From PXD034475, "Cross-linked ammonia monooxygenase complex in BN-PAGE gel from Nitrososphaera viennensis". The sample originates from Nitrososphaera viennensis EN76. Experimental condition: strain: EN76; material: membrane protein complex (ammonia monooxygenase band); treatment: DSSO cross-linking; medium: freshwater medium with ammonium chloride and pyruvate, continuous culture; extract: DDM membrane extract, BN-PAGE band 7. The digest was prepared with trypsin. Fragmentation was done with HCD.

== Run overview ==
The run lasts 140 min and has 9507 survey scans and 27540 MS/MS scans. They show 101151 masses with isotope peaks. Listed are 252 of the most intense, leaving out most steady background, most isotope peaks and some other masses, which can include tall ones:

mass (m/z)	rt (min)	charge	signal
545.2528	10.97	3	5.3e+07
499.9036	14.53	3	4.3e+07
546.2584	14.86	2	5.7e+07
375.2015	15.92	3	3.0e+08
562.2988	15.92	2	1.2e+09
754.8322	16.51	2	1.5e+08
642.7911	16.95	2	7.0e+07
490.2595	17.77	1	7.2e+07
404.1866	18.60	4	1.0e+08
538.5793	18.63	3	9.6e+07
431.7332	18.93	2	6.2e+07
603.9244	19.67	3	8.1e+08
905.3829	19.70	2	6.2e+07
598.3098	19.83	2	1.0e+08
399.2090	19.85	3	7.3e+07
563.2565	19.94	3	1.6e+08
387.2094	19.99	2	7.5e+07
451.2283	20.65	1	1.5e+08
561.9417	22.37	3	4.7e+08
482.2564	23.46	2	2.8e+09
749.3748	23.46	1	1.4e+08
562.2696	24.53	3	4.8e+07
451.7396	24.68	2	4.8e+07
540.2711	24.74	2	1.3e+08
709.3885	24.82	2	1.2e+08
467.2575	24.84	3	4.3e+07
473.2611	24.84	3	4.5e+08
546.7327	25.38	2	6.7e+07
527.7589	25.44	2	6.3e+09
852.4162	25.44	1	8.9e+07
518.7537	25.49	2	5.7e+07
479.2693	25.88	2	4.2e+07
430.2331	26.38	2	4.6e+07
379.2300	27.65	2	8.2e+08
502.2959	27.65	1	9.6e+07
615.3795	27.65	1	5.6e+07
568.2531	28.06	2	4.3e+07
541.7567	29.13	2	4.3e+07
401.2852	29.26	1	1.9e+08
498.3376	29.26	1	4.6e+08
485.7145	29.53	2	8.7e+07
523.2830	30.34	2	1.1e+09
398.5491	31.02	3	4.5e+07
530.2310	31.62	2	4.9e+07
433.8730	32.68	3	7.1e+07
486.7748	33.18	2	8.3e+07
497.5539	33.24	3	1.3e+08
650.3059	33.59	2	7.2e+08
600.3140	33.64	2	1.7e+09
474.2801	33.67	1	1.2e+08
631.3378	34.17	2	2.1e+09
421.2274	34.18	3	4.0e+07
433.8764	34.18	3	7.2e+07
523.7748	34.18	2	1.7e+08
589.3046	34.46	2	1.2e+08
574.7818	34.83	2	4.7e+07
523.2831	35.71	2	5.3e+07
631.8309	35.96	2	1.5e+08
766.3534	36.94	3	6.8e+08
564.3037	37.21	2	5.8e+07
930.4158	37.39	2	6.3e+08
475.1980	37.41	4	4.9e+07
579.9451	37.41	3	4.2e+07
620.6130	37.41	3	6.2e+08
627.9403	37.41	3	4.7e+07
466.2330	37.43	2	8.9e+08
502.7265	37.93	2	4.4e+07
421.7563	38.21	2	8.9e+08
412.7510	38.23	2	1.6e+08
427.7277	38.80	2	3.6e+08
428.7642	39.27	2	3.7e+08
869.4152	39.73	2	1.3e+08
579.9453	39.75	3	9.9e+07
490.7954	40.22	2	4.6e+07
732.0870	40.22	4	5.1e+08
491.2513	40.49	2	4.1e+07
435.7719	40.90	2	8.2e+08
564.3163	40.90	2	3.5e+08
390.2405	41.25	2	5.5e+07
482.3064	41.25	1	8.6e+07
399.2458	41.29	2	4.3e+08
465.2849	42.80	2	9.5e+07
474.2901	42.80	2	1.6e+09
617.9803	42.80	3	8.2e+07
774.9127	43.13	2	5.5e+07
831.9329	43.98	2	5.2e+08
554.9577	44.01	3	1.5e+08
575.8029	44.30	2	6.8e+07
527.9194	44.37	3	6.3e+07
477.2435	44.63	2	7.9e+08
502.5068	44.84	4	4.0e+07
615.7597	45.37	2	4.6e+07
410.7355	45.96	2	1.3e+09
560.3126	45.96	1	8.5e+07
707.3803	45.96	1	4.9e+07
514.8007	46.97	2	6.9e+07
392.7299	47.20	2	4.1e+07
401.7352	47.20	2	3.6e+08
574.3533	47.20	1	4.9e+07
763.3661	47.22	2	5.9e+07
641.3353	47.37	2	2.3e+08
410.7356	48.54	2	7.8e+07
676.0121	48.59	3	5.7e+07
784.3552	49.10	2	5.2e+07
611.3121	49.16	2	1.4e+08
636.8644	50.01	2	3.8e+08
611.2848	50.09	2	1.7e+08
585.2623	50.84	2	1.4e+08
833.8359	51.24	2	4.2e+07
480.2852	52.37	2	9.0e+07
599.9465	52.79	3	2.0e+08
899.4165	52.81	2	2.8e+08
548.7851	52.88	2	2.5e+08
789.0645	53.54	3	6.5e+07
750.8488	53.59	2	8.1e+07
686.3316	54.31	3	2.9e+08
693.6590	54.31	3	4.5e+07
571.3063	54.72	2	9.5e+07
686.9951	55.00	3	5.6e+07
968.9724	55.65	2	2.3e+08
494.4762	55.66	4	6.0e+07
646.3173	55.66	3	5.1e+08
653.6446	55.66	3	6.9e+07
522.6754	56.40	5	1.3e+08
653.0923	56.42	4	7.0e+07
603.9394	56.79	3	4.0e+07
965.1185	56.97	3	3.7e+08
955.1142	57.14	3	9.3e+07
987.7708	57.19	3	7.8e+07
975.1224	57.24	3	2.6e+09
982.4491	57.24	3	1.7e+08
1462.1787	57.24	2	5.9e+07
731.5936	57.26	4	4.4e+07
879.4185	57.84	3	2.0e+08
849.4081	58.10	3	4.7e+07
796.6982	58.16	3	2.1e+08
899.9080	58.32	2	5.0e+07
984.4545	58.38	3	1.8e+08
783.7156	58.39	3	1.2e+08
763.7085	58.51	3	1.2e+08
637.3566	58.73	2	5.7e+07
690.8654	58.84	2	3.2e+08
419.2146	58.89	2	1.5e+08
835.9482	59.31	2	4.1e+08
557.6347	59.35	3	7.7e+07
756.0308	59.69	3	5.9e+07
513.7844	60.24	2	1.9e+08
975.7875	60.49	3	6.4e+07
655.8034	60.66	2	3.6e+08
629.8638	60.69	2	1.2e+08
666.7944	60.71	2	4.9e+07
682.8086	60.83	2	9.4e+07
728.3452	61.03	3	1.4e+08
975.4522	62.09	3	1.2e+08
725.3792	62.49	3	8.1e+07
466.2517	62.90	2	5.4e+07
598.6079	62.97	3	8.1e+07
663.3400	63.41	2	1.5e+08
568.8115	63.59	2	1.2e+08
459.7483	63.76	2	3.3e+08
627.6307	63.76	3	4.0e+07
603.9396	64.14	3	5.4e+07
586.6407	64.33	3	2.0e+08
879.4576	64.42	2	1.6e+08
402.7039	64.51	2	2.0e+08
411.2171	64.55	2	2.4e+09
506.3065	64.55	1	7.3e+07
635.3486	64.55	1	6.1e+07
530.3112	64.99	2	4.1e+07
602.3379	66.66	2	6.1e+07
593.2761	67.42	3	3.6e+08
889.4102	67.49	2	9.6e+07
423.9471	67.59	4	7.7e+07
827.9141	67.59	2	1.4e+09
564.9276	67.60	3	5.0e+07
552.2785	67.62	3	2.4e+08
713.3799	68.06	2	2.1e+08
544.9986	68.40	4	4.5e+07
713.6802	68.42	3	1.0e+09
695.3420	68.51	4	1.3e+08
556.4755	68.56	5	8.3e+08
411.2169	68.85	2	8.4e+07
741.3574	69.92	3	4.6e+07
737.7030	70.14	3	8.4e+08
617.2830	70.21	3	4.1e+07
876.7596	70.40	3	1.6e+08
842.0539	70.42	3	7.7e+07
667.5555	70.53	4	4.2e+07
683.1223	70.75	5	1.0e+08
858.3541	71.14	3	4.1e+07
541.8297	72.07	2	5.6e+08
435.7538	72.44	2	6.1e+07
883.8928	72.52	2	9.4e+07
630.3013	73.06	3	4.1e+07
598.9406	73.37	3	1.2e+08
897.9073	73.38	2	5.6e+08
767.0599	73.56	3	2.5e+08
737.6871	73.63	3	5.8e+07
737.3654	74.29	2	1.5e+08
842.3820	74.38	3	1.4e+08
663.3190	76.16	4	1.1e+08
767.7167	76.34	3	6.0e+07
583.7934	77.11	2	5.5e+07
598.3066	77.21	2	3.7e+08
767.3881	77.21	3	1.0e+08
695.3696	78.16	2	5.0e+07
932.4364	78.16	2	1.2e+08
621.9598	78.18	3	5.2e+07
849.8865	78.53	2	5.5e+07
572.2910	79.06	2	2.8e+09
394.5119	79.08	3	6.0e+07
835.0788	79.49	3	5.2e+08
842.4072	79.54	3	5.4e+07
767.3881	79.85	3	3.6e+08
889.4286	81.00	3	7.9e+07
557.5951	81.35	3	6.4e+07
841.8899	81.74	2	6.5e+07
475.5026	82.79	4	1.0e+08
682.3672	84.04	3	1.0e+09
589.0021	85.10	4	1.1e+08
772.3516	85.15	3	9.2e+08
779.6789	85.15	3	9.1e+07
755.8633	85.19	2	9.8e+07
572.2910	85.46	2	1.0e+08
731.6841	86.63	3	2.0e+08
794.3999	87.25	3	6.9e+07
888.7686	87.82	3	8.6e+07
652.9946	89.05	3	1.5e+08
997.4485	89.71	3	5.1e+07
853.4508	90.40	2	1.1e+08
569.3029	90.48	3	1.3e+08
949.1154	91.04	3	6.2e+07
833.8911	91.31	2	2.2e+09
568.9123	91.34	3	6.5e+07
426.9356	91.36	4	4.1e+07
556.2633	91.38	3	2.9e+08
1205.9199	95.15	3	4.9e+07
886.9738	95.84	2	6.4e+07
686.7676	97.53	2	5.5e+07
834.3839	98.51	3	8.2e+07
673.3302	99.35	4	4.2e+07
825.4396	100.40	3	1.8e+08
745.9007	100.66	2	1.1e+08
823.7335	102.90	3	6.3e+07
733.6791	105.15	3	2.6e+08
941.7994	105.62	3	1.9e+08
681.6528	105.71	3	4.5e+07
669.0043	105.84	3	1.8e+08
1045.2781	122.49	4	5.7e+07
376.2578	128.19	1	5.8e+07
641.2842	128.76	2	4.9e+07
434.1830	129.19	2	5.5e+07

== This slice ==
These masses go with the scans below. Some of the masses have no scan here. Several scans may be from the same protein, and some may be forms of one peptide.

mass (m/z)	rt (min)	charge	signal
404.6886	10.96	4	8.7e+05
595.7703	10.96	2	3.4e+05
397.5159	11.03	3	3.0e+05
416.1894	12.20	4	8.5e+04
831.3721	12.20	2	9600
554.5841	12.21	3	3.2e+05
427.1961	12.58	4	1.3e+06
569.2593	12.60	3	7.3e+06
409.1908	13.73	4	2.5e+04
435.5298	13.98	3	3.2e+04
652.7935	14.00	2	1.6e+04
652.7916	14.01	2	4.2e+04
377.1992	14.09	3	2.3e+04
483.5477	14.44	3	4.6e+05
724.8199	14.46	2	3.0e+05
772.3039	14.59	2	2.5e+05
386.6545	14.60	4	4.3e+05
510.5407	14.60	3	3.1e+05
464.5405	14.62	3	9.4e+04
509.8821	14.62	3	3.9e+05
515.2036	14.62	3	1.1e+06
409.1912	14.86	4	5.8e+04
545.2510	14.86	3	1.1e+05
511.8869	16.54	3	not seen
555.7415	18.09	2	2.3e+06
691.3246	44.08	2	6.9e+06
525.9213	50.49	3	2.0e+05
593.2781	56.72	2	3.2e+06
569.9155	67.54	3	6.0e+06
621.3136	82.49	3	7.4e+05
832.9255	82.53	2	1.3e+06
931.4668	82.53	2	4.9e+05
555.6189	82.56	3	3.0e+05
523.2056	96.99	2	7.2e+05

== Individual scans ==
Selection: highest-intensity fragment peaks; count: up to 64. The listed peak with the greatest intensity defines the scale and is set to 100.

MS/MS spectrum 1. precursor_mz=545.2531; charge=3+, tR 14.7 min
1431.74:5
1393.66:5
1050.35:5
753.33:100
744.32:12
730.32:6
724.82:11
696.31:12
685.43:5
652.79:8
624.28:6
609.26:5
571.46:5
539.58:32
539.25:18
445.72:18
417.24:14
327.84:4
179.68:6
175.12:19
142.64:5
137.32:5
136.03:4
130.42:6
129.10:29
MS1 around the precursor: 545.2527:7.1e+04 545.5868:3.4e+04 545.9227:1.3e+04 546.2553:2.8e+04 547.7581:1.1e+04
Putative IDs:
- KGGSGGGGGESRDDIER (99%)
Protein: Putative ammonia monooxygenase-associated protein (amoX, A0A060HKG4)
Fragment matches:
- y1, 175.12
- y3, 417.24
- y7(2+), 445.72
- y12(2+), 624.28
- y13(2+), 652.79
- y14(2+), 696.31
- y15(2+), 724.82
- y16(2+), 753.33
- b10, 744.32
- b14(2+), 609.26
- b16(2+), 730.32
- precursor-H2O(3+), 539.25
- precursor-NH3(3+), 539.58

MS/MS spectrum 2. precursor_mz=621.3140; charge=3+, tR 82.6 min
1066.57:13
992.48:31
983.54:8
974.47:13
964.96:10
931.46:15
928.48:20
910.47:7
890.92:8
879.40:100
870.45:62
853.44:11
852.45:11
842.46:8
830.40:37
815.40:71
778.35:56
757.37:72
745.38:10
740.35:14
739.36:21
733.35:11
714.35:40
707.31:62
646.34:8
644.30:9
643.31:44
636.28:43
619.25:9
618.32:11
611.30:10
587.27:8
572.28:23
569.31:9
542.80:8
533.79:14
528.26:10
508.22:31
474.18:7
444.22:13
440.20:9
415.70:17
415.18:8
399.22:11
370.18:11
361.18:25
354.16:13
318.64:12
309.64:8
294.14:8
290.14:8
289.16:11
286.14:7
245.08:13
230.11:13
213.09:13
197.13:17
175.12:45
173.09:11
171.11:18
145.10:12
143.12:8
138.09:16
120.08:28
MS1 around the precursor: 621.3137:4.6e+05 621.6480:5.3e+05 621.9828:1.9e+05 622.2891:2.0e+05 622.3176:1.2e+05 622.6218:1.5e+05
Putative IDs:
- LGLDETQILTAAQM(ox)ADR (99%)
Protein: Luciferase-like monooxygenase family protein (NVIE_015060, A0A060HKE5)
Fragment matches:
- y1, 175.12
- y2, 290.14
- y3, 361.18
- y4, 508.22
- y5, 636.28
- y5(2+), 318.64
- y6, 707.31
- y6(2+), 354.16
- y7, 778.35
- y8, 879.40
- y8(2+), 440.20
- y9, 992.48
- b2, 171.11
- b4, 399.22
- b5, 528.26
- b7, 757.37
- b8, 870.45
- b9, 983.54
- y4-CH4SO, 444.22
- y5-CH4SO, 572.28
- y5-NH3, 619.25
- y5-H2O(2+), 309.64
- y6-CH4SO, 643.31
- y7-CH4SO, 714.35
- y8-CH4SO, 815.40
- y9-CH4SO, 928.48
- y9-H2O, 974.47
- b6-H2O, 611.30
- b7-H2O, 739.36
- b8-H2O, 852.45
- b10-H2O, 1066.57
- a2, 143.12
- a8, 842.46
- precursor(2+), 931.46
- internal TA-CO, 145.10
- internal TA, 173.09
- internal TQ, 230.11
- internal DE, 245.08
- internal GLD, 286.14
- internal GLDE, 415.18
- internal DETQ, 474.18

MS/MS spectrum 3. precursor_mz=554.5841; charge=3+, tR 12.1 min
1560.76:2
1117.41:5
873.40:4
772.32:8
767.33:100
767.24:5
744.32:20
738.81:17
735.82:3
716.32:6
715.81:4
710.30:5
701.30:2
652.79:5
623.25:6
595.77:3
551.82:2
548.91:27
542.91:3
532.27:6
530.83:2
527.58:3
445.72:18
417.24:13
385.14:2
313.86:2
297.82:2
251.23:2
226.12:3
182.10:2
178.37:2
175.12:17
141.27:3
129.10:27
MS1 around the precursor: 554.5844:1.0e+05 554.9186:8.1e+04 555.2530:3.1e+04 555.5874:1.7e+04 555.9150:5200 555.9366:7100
Relative to scan 1, the neutral mass is about 27.99 Da heavier. The peaks in common include that scan's y1, y3, y7(2+) and y13(2+). Shifted by that mass, divided by the ion's charge: scan 1's b10 to 772.32, b14(2+) to 623.25, b16(2+) to 744.32, y14(2+) to 710.30, y15(2+) to 738.81.
Putative IDs:
- KGGS(fo)GGGGGESRDDIER (90%)
Protein: Putative ammonia monooxygenase-associated protein (amoX, A0A060HKG4)
Fragment matches:
- y1, 175.12
- y3, 417.24
- y4, 532.27
- y7(2+), 445.72
- y11(2+), 595.77
- y13(2+), 652.79
- y14(2+), 710.30
- y15(2+), 738.81
- y16(2+), 767.33
- b10, 772.32
- b14(2+), 623.25
- b16(2+), 744.32
- y7-NH3, 873.40
- y14-H2O(2+), 701.30
- b3-NH3, 226.12
- precursor-NH3(3+), 548.91

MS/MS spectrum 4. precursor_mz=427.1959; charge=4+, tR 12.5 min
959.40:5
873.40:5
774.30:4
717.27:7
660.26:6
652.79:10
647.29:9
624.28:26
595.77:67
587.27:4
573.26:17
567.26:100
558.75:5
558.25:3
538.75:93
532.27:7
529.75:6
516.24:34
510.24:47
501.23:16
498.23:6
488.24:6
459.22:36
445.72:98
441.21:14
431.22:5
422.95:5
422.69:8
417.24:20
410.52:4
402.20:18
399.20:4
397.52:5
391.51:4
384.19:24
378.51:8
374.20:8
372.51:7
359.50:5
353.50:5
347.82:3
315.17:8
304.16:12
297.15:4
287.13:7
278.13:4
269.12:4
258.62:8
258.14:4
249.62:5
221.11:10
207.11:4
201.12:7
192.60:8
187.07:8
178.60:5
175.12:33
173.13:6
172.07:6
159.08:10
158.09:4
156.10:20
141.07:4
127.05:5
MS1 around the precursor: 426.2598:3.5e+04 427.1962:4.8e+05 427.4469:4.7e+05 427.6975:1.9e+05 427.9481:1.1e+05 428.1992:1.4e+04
Putative IDs:
- K(lac)GGSGGGGGESRDDIER (30%)
Protein: Putative ammonia monooxygenase-associated protein (amoX, A0A060HKG4), if the peptide is right
Fragment matches:
- y1, 175.12
- y2, 304.16
- y3, 417.24
- y4, 532.27
- y5, 647.29
- y7(2+), 445.72
- y8(2+), 510.24
- y9(2+), 538.75
- y9(3+), 359.50
- y10(2+), 567.26
- y10(3+), 378.51
- y11(2+), 595.77
- y11(3+), 397.52
- y12(2+), 624.28
- y13(2+), 652.79
- b2, 258.14
- b3, 315.17
- b4, 402.20
- b5, 459.22
- b6, 516.24
- b6(2+), 258.62
- b7, 573.26
- b7(2+), 287.13
- y1-NH3, 158.09
- y7-NH3, 873.40
- y8-H2O(2+), 501.23
- y9-H2O(2+), 529.75
- y10-H2O(2+), 558.25
- y10-NH3(2+), 558.75
- b3-H2O, 297.15
- b4-H2O, 384.19
- b4-H2O(2+), 192.60
- b5-H2O, 441.21
- b5-H2O(2+), 221.11
- b6-H2O, 498.23
- b6-H2O(2+), 249.62
- b7-H2O(2+), 278.13
- a1, 173.13
- a4, 374.20
- a5, 431.22
- a6, 488.24
- precursor-H2O(4+), 422.69
- internal GE-CO, 159.08
- internal GGG, 172.07
- internal GE, 187.07
- precursor-H2O(4+) isotope, 422.95

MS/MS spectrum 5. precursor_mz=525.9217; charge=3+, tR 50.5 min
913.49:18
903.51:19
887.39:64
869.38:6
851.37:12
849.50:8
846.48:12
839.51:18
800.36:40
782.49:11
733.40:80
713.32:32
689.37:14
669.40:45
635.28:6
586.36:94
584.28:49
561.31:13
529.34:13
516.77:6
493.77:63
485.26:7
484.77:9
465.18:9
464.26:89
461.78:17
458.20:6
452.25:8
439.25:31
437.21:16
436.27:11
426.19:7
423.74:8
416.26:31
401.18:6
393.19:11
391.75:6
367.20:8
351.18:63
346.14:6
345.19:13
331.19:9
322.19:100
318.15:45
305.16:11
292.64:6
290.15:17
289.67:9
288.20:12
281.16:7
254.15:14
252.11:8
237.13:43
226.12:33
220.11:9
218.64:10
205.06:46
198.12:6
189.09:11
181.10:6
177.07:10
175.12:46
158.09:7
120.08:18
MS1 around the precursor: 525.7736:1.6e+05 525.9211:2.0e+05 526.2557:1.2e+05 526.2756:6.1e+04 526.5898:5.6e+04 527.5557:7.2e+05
Putative IDs:
- VHNIPQSSEFDFR (99%)
Protein: Luciferase-like monooxygenase family protein (NVIE_015060, A0A060HKE5)
Fragment matches:
- y1, 175.12
- y2, 322.19
- y3, 437.21
- y4, 584.28
- y4(2+), 292.64
- y5, 713.32
- y6, 800.36
- y7, 887.39
- b2, 237.13
- b3, 351.18
- b4, 464.26
- b5, 561.31
- b5(2+), 281.16
- b6, 689.37
- b6(2+), 345.19
- y1-NH3, 158.09
- y2-NH3, 305.16
- y7-H2O, 869.38
- a4, 436.27
- internal PQ-CO, 198.12
- internal PQ, 226.12
- internal HN, 252.11
- Imm-F, 120.08

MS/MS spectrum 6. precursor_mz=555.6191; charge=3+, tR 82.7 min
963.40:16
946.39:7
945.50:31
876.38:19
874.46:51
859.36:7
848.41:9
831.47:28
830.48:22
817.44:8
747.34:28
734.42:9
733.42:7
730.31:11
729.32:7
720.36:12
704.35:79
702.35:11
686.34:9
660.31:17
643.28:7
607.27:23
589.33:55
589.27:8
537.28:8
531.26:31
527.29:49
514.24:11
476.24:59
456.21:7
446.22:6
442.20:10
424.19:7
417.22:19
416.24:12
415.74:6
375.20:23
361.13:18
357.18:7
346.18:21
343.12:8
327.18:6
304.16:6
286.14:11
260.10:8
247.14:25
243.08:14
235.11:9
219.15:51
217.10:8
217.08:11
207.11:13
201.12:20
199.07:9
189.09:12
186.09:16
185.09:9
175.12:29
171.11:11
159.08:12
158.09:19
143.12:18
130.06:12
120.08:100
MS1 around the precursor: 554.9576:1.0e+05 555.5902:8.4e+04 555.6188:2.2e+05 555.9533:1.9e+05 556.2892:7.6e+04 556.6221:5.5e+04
Putative IDs:
- FVSASDIAGLDLTAER (99%)
Protein: Putative exported polysaccharide deacetylase family protein (NVIE_023910, A0A060HU64)
Fragment matches:
- y1, 175.12
- y2, 304.16
- y3, 375.20
- y4, 476.24
- y5, 589.33
- y6, 704.35
- y7, 817.44
- y8, 874.46
- y9, 945.50
- b2, 247.14
- b6, 607.27
- b7, 720.36
- b9, 848.41
- y1-NH3, 158.09
- y6-H2O, 686.34
- a2, 219.15
- internal GL-CO, 143.12
- internal SA, 159.08
- internal GL, 171.11
- internal GLD, 286.14
- internal DIAG, 357.18
- internal SASD, 361.13
- Imm-F, 120.08

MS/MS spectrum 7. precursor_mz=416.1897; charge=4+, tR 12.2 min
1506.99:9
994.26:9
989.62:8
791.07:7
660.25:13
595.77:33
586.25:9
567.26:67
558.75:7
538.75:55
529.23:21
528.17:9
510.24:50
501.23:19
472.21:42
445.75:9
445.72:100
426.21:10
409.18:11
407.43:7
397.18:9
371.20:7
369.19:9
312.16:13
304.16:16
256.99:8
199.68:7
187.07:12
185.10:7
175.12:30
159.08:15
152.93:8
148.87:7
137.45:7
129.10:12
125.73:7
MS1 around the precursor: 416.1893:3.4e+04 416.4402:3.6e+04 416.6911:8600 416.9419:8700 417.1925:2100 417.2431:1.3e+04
Putative IDs:
- KGGS(fo)GGGGGESRDDIER (35%)
Protein: Putative ammonia monooxygenase-associated protein (amoX, A0A060HKG4), if the peptide is right
Fragment matches:
- y1, 175.12
- y2, 304.16
- y7(2+), 445.72
- y8(2+), 510.24
- y9(2+), 538.75
- y10(2+), 567.26
- y11(2+), 595.77
- b6, 472.21
- b7, 529.23
- b8, 586.25
- y8-H2O(2+), 501.23
- y10-NH3(2+), 558.75
- b5-H2O, 397.18
- internal GE-CO, 159.08
- internal GE, 187.07

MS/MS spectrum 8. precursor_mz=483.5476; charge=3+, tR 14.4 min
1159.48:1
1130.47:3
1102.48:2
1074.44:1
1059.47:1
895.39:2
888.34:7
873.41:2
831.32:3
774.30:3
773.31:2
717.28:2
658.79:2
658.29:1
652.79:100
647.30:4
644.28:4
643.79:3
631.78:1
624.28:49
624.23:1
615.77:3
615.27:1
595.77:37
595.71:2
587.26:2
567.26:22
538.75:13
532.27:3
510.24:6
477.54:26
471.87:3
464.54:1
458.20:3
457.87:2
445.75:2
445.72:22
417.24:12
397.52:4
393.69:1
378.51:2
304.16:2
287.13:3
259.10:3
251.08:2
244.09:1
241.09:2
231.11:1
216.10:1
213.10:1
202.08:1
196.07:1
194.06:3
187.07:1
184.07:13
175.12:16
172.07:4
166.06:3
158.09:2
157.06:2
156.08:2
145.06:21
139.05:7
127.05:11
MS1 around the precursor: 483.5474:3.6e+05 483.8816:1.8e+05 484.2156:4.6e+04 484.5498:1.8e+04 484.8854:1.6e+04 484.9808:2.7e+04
Compared with scan 1, this peptide measures about 185.12 Da lighter. Shared peaks include scan 1's y1, y3, y7(2+), y12(2+) and y13(2+).
Putative IDs:
- GSGGGGGESRDDIER (99%)
Protein: Putative ammonia monooxygenase-associated protein (amoX, A0A060HKG4)
Fragment matches:
- y1, 175.12
- y2, 304.16
- y3, 417.24
- y4, 532.27
- y5, 647.30
- y7(2+), 445.72
- y8(2+), 510.24
- y9(2+), 538.75
- y10(2+), 567.26
- y11(2+), 595.77
- y12(2+), 624.28
- y13(2+), 652.79
- y14(3+), 464.54
- b2, 145.06
- b3, 202.08
- b4, 259.10
- y1-NH3, 158.09
- y2-NH3, 287.13
- y6-NH3(2+), 393.69
- y7-NH3, 873.41
- y9-NH3, 1059.47
- y11-NH3(2+), 587.26
- y12-H2O(2+), 615.27
- y12-NH3(2+), 615.77
- y13-H2O(2+), 643.79
- y13-NH3(2+), 644.28
- b2-H2O, 127.05
- b3-H2O, 184.07
- b4-H2O, 241.09
- a4, 231.11
- precursor-H2O(3+), 477.54
- internal GGG, 172.07
- internal GE, 187.07
- internal GGE, 244.09

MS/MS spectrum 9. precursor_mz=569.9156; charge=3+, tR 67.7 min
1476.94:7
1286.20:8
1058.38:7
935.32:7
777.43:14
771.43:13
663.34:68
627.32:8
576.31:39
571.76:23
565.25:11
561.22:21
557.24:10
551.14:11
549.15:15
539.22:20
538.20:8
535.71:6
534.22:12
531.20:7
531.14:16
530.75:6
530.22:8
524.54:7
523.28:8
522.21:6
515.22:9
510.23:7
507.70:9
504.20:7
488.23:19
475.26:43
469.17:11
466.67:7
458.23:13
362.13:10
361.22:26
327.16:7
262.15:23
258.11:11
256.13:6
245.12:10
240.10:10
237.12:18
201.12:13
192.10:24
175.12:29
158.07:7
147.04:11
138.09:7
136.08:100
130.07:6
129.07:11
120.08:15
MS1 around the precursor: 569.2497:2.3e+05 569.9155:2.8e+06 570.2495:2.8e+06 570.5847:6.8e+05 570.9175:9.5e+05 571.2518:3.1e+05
Putative IDs: unassigned

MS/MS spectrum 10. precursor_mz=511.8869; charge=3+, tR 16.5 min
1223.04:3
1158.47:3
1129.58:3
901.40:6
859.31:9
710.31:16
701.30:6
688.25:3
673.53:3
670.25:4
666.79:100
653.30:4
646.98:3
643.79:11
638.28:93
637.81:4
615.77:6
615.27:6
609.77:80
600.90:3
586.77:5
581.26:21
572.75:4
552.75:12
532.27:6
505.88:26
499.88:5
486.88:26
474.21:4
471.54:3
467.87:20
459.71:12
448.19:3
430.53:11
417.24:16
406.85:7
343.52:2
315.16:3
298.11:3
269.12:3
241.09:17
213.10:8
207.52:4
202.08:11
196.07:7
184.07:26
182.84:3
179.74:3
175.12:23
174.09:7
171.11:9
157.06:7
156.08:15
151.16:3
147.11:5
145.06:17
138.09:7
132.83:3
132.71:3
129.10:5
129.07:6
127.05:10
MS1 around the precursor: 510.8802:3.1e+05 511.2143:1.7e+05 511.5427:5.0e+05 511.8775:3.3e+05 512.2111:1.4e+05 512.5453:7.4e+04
Against scan 3, this peptide measures about 128.09 Da lighter. Shared peaks include scan 3's y1, y3, y4 and y14(2+).
Putative IDs:
- GGSGGGGGES(fo)RDDIER (85%)
Protein: Putative ammonia monooxygenase-associated protein (amoX, A0A060HKG4)
Fragment matches:
- y1, 175.12
- y3, 417.24
- y4, 532.27
- y7(2+), 459.71
- y9(2+), 552.75
- y10(2+), 581.26
- y11(2+), 609.77
- y12(2+), 638.28
- y13(2+), 666.79
- y14(2+), 710.31
- b3, 202.08
- y7-NH3, 901.40
- y10-NH3(2+), 572.75
- y14-H2O(2+), 701.30
- b3-H2O, 184.07
- b4-H2O, 241.09
- b5-H2O, 298.11
- a3, 174.09
- precursor-H2O(3+), 505.88
- internal GS-H2O, 127.05
- internal GS, 145.06

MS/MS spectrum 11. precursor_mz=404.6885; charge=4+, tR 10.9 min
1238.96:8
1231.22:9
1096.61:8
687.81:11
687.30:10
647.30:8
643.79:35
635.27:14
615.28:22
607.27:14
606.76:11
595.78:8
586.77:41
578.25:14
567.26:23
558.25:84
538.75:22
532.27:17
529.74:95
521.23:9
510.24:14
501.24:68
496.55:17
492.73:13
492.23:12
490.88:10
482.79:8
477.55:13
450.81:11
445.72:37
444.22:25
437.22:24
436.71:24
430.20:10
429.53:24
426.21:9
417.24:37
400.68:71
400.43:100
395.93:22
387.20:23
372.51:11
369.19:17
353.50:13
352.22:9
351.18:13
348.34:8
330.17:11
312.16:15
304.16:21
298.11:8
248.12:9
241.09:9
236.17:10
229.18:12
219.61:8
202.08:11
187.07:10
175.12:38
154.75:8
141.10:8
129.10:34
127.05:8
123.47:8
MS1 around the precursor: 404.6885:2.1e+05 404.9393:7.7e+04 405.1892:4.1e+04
Putative IDs: none found

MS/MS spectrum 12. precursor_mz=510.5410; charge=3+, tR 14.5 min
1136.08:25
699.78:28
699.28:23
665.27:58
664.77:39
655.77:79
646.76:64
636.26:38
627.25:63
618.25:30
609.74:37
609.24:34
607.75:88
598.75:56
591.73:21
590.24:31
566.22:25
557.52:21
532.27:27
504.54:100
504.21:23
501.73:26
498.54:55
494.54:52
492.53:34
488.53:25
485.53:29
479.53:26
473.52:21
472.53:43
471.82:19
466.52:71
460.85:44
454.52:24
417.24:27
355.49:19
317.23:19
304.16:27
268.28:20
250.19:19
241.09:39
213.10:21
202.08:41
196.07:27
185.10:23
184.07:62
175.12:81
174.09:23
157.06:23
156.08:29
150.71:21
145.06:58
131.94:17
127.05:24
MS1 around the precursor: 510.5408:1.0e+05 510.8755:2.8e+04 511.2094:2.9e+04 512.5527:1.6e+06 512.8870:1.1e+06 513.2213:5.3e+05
Putative IDs:
- GGSGGGGGESRDDIER + an aluminium ion in place of three protons (+23.958 Da) (site open) (40%)
Protein: Putative ammonia monooxygenase-associated protein (amoX, A0A060HKG4), if the peptide is right
Fragment matches:
- y1, 175.12
- y2, 304.16
- y3, 417.24
- y4, 532.27
- y11(2+), 607.75
- y12(2+), 636.26
- y13(2+), 664.77
- y14(3+), 472.53
- b3, 202.08
- y11-H2O(2+), 598.75
- y12-H2O(2+), 627.25
- y13-H2O(2+), 655.77
- y14-H2O(2+), 699.28
- b3-H2O, 184.07
- b4-H2O, 241.09
- a3, 174.09
- precursor-H2O(3+), 504.54
- internal GS-H2O, 127.05
- internal GS, 145.06
- y13(2+) isotope, 665.27
- y14-H2O(2+) isotope, 699.78

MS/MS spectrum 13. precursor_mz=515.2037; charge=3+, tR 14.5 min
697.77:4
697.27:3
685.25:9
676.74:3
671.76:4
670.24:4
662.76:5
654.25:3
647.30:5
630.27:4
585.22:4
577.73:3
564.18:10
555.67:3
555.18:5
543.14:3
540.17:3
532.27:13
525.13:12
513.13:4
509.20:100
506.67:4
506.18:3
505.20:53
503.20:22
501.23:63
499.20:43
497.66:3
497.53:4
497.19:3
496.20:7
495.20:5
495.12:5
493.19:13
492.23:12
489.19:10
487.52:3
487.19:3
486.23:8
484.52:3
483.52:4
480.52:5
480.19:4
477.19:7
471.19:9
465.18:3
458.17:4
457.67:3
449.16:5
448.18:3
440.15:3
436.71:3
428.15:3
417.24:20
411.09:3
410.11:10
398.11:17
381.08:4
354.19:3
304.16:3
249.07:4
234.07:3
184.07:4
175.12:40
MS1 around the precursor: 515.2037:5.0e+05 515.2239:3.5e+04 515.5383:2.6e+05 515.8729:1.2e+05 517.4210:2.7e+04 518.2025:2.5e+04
Putative IDs:
- GGSGGGGGESRDDIER and a calcium ion in place of two protons (+37.947 Da), position not fixed by the fragments (40%)
Protein: Putative ammonia monooxygenase-associated protein (amoX, A0A060HKG4), if the peptide is right
Fragment matches:
- y1, 175.12
- y2, 304.16
- y3, 417.24
- y4, 532.27
- y5, 647.30
- y13(2+), 671.76
- y13(3+), 448.18
- y14(3+), 477.19
- y15(3+), 496.20
- b8, 487.19
- b11(2+), 449.16
- b12(2+), 506.67
- b13(2+), 564.18
- b15(2+), 685.25
- y5-NH3, 630.27
- y7-H2O(2+), 436.71
- y13-H2O(2+), 662.76
- b3-H2O, 184.07
- b11-H2O(2+), 440.15
- b12-H2O(2+), 497.66
- b13-H2O(2+), 555.18
- b13-NH3(2+), 555.67
- precursor-H2O(3+), 509.20

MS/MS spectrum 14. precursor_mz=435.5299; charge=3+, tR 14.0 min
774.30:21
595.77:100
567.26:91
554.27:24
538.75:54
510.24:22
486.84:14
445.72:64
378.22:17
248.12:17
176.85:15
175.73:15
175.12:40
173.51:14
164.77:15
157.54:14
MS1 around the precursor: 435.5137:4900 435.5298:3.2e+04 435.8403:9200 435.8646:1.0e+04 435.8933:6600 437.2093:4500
Compared with scan 8, this peptide measures about 144.05 Da lighter. The peaks in common include scan 8's y1, y7(2+), y8(2+), y9(2+), y10(2+) and y11(2+).
Putative IDs:
- GGGGGESRDDIER (99%)
Protein: Putative ammonia monooxygenase-associated protein (amoX, A0A060HKG4)
Fragment matches:
- y1, 175.12
- y7(2+), 445.72
- y8(2+), 510.24
- y9(2+), 538.75
- y10(2+), 567.26
- y11(2+), 595.77

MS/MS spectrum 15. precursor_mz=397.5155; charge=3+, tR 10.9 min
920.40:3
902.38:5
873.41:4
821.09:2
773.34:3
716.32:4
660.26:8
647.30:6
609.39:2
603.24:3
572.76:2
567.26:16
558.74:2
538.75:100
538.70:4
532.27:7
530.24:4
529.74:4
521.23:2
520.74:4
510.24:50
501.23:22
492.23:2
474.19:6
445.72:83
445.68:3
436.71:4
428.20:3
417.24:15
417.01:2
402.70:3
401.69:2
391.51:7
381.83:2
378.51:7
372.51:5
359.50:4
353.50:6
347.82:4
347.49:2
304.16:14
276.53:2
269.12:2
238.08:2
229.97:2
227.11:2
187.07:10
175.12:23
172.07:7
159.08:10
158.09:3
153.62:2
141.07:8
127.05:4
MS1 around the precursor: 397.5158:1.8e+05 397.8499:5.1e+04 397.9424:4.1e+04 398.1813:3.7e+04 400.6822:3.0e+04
Relative to scan 14, the neutral mass is about 114.04 Da lighter. Shared peaks include scan 14's y1, y7(2+), y8(2+), y9(2+) and y10(2+).
Putative IDs:
- GGGESRDDIER (99%)
Protein: Putative ammonia monooxygenase-associated protein (amoX, A0A060HKG4)
Fragment matches:
- y1, 175.12
- y2, 304.16
- y3, 417.24
- y4, 532.27
- y5, 647.30
- y7(2+), 445.72
- y8(2+), 510.24
- y9(2+), 538.75
- y9(3+), 359.50
- y10(2+), 567.26
- y10(3+), 378.51
- b3, 172.07
- y1-NH3, 158.09
- y7-NH3, 873.41
- y7-H2O(2+), 436.71
- y8-H2O(2+), 501.23
- y9-H2O(2+), 529.74
- y10-NH3(2+), 558.74
- precursor-H2O(3+), 391.51
- internal GE-CO, 159.08
- internal GE, 187.07
- internal SRDD, 474.19
- y9-H2O(2+) isotope, 530.24

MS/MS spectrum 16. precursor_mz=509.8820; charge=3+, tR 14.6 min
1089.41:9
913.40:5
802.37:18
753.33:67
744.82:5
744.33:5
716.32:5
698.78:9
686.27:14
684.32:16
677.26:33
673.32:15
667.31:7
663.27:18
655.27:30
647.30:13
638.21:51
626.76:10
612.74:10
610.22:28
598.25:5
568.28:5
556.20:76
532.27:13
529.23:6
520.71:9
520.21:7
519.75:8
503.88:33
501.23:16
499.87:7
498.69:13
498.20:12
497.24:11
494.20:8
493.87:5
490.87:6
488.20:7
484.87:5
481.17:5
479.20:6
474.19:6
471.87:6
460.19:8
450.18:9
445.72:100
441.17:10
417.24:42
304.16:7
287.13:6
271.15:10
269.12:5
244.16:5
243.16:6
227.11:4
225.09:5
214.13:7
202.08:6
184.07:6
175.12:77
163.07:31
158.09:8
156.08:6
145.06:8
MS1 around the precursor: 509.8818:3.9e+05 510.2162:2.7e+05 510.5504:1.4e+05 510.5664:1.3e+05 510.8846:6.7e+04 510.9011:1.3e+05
Putative IDs:
- GGSGGGGGESRDDIER, carrying a sodium ion in place of a proton (+21.982 Da) at an undetermined site (40%)
Protein: Putative ammonia monooxygenase-associated protein (amoX, A0A060HKG4), if the peptide is right
Fragment matches:
- y1, 175.12
- y2, 304.16
- y3, 417.24
- y4, 532.27
- y5, 647.30
- y7(2+), 445.72
- y14(3+), 471.87
- y15(3+), 490.87
- b3, 202.08
- b9, 638.21
- b11(2+), 441.17
- b12(2+), 498.69
- b13(2+), 556.20
- b14(2+), 612.74
- b15(2+), 677.26
- y1-NH3, 158.09
- y2-NH3, 287.13
- y11-NH3(2+), 598.25
- y12-NH3(2+), 626.76
- y13-NH3(2+), 655.27
- y14-NH3(2+), 698.78
- b3-H2O, 184.07
- a9, 610.22
- precursor-H2O(3+), 503.88
- internal GS, 145.06
- internal SRDD, 474.19

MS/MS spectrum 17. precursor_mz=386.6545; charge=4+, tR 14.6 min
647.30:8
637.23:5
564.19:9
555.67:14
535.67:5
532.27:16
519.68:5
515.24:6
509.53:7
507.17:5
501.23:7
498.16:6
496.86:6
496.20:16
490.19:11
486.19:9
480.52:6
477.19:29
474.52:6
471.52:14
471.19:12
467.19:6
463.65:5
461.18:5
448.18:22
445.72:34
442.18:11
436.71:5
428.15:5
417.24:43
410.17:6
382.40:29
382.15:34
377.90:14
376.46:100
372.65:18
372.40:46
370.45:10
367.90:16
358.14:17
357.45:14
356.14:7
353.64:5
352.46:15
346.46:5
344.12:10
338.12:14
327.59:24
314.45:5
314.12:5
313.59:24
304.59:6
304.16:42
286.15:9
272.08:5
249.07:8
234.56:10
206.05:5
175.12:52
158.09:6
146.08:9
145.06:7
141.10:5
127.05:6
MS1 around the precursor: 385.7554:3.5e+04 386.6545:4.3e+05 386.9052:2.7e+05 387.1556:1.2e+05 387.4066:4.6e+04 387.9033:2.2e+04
Against scan 10, this peptide measures about 9.95 Da heavier. Recurring here: scan 10's y1, y3 and y4.
Putative IDs:
- GGSGGGGGESRDDIER with a calcium ion in place of two protons (+37.947 Da) (unlocalised) (90%)
Protein: Putative ammonia monooxygenase-associated protein (amoX, A0A060HKG4)
Fragment matches:
- y1, 175.12
- y2, 304.16
- y3, 417.24
- y4, 532.27
- y5, 647.30
- y7(2+), 445.72
- y11(3+), 410.17
- y13(3+), 448.18
- y14(3+), 477.19
- y14(4+), 358.14
- y15(3+), 496.20
- y15(4+), 372.40
- b13(2+), 564.19
- y1-NH3, 158.09
- y2-H2O, 286.15
- y4-NH3, 515.24
- y7-H2O(2+), 436.71
- b12-NH3(2+), 498.16
- b13-NH3(2+), 555.67
- precursor-H2O(4+), 382.15
- precursor-NH3(4+), 382.40
- internal GS-H2O, 127.05
- internal GS, 145.06
- y15(4+) isotope, 372.65

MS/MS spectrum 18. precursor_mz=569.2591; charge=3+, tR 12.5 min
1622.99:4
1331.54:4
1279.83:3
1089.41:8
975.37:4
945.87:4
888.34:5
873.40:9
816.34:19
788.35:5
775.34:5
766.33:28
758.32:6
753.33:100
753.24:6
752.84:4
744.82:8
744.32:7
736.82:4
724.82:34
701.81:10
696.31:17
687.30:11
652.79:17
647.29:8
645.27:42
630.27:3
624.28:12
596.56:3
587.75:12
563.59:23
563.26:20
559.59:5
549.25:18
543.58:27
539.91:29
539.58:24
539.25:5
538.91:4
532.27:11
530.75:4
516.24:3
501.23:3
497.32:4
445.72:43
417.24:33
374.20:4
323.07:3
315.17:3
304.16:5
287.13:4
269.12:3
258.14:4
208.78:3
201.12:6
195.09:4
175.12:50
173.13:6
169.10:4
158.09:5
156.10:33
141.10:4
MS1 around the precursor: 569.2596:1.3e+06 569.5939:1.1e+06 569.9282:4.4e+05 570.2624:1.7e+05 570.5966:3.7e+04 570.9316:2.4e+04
Relative to scan 1, the neutral mass is about 72.02 Da heavier. The peaks in common include scan 1's y1, y3, y7(2+), y12(2+), y13(2+), y14(2+), y15(2+) and y16(2+). Moved by the same mass, divided by the ion's charge: that scan's b10 to 816.34, b14(2+) to 645.27, b16(2+) to 766.33.
Putative IDs:
- K(lac)GGSGGGGGESRDDIER (75%)
Protein: Putative ammonia monooxygenase-associated protein (amoX, A0A060HKG4), if the peptide is right
Fragment matches:
- y1, 175.12
- y2, 304.16
- y3, 417.24
- y4, 532.27
- y5, 647.29
- y7(2+), 445.72
- y12(2+), 624.28
- y13(2+), 652.79
- y14(2+), 696.31
- y15(2+), 724.82
- y16(2+), 753.33
- b2, 258.14
- b3, 315.17
- b6, 516.24
- b7(2+), 287.13
- b9, 687.30
- b10, 816.34
- b13(2+), 587.75
- b14(2+), 645.27
- b15(2+), 701.81
- b16(2+), 766.33
- y1-NH3, 158.09
- y5-NH3, 630.27
- y7-NH3, 873.40
- y8-H2O(2+), 501.23
- y16-H2O(2+), 744.32
- y16-NH3(2+), 744.82
- a1, 173.13
- a10, 788.35
- precursor-H2O(3+), 563.26
- precursor-NH3(3+), 563.59

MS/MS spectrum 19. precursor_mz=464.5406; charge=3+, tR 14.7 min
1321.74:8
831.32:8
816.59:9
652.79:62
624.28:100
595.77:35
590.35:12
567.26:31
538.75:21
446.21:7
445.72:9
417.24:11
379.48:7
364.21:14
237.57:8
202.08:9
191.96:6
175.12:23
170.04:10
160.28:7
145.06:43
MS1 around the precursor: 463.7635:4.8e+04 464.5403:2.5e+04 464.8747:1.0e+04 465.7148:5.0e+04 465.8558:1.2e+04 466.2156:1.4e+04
Relative to scan 8, this peptide measures about 57.02 Da lighter. The peaks in common include scan 8's y1, y3, y7(2+), y9(2+), y10(2+), y11(2+), y12(2+) and y13(2+). Shifted by that mass: that scan's b3 to 145.06 (b2 here), b4 to 202.08 (b3 here).
Putative IDs:
- SGGGGGESRDDIER (99%)
Protein: Putative ammonia monooxygenase-associated protein (amoX, A0A060HKG4)
Fragment matches:
- y1, 175.12
- y3, 417.24
- y7(2+), 445.72
- y9(2+), 538.75
- y10(2+), 567.26
- y11(2+), 595.77
- y12(2+), 624.28
- y13(2+), 652.79
- b2, 145.06
- b3, 202.08

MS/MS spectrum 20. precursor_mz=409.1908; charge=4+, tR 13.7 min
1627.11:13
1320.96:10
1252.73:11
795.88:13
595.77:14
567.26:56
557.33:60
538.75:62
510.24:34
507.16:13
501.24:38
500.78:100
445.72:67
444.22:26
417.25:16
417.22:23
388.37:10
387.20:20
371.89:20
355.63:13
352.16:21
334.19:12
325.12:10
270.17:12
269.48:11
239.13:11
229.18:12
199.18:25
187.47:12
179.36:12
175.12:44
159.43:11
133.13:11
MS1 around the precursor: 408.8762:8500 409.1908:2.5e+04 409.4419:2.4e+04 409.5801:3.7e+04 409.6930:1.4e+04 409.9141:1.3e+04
The same neutral mass as scan 1, at another charge. Shared peaks include that scan's y1, y3 and y7(2+).
Putative IDs:
- KGGSGGGGGESRDDIER (99%)
Protein: Putative ammonia monooxygenase-associated protein (amoX, A0A060HKG4)
Fragment matches:
- y1, 175.12
- y3, 417.25
- y7(2+), 445.72
- y8(2+), 510.24
- y9(2+), 538.75
- y10(2+), 567.26
- y11(2+), 595.77
- b5, 387.20
- b6, 444.22
- b7, 501.24

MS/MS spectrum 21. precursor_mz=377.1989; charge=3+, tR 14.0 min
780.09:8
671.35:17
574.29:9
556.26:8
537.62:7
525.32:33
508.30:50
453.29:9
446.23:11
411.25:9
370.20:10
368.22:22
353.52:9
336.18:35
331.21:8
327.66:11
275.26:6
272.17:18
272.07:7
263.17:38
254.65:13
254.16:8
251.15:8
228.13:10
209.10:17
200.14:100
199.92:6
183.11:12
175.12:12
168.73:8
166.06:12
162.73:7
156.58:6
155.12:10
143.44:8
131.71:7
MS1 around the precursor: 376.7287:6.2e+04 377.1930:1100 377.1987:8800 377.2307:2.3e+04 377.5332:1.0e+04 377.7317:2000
Putative IDs:
- AHIHPQDVGR (99%)
Protein: Putative hydroxymethylglutaryl-CoA synthase (hcs, A0A060HLX3)
Fragment matches:
- y1, 175.12
- y3, 331.21
- y4, 446.23
- y5, 574.29
- y6, 671.35
- y6(2+), 336.18
- y9(3+), 353.52
- b2, 209.10
- y6-NH3(2+), 327.66

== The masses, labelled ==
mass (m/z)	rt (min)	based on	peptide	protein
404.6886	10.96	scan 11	unlabelled	-
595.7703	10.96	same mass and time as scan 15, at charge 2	GGGESRDDIER	amoX
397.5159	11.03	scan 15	GGGESRDDIER	amoX
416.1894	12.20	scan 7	KGGS(fo)GGGGGESRDDIER (only a guess)	amoX, if the peptide is right
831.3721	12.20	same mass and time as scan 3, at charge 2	KGGS(fo)GGGGGESRDDIER	amoX
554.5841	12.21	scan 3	KGGS(fo)GGGGGESRDDIER	amoX
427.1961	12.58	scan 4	K(lac)GGSGGGGGESRDDIER (only a guess)	amoX, if the peptide is right
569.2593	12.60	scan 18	K(lac)GGSGGGGGESRDDIER (uncertain)	amoX, if the peptide is right
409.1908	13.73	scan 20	KGGSGGGGGESRDDIER	amoX
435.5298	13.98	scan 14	GGGGGESRDDIER	amoX
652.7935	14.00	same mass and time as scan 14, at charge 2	GGGGGESRDDIER	amoX
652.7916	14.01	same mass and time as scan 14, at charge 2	GGGGGESRDDIER	amoX
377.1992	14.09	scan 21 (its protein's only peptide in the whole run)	AHIHPQDVGR	hcs (rests on one peptide)
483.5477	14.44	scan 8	GSGGGGGESRDDIER	amoX
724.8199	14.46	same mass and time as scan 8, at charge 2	GSGGGGGESRDDIER	amoX
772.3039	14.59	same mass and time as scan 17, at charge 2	GGSGGGGGESRDDIER with a calcium ion in place of two protons (+37.947 Da); the site is not settled	amoX
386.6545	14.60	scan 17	GGSGGGGGESRDDIER with a calcium ion in place of two protons (+37.947 Da); the site is not settled	amoX
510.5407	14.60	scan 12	GGSGGGGGESRDDIER with an aluminium ion in place of three protons (+23.958 Da) (unlocalised) (only a guess)	amoX, if the peptide is right
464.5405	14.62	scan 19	SGGGGGESRDDIER	amoX
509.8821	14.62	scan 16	GGSGGGGGESRDDIER + a sodium ion in place of a proton (+21.982 Da) (site open) (only a guess)	amoX, if the peptide is right
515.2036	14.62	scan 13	GGSGGGGGESRDDIER with a calcium ion in place of two protons (+37.947 Da); the site is not settled (only a guess)	amoX, if the peptide is right
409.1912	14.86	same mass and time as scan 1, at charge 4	KGGSGGGGGESRDDIER	amoX
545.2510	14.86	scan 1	KGGSGGGGGESRDDIER	amoX
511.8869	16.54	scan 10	GGSGGGGGES(fo)RDDIER	amoX
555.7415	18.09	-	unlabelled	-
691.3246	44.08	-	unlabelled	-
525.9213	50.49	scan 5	VHNIPQSSEFDFR	Luciferase-like monooxygenase family protein (A0A060HKE5)
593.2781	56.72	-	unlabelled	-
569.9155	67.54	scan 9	unlabelled	-
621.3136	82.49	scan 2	LGLDETQILTAAQM(ox)ADR	Luciferase-like monooxygenase family protein (A0A060HKE5)
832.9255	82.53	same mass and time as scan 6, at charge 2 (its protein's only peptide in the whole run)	FVSASDIAGLDLTAER	Putative exported polysaccharide deacetylase family protein (A0A060HU64) (rests on one peptide)
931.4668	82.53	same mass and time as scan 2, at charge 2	LGLDETQILTAAQM(ox)ADR	Luciferase-like monooxygenase family protein (A0A060HKE5)
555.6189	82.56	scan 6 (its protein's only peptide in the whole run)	FVSASDIAGLDLTAER	Putative exported polysaccharide deacetylase family protein (A0A060HU64) (rests on one peptide)
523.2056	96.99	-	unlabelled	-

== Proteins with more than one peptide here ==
- Scans 1, 3, 8, 10, 14, 15, 17, 19 and 20: 6 peptides of Putative ammonia monooxygenase-associated protein (amoX, A0A060HKG4). These scans cover residues 13-29 of its 102 residues. Scans 4, 7, 12, 13, 16 and 18 may belong here too.
- Scans 2 and 5: 2 peptides of Luciferase-like monooxygenase family protein (NVIE_015060, A0A060HKE5). These scans cover residues 16-32 and 262-274 of its 360 residues.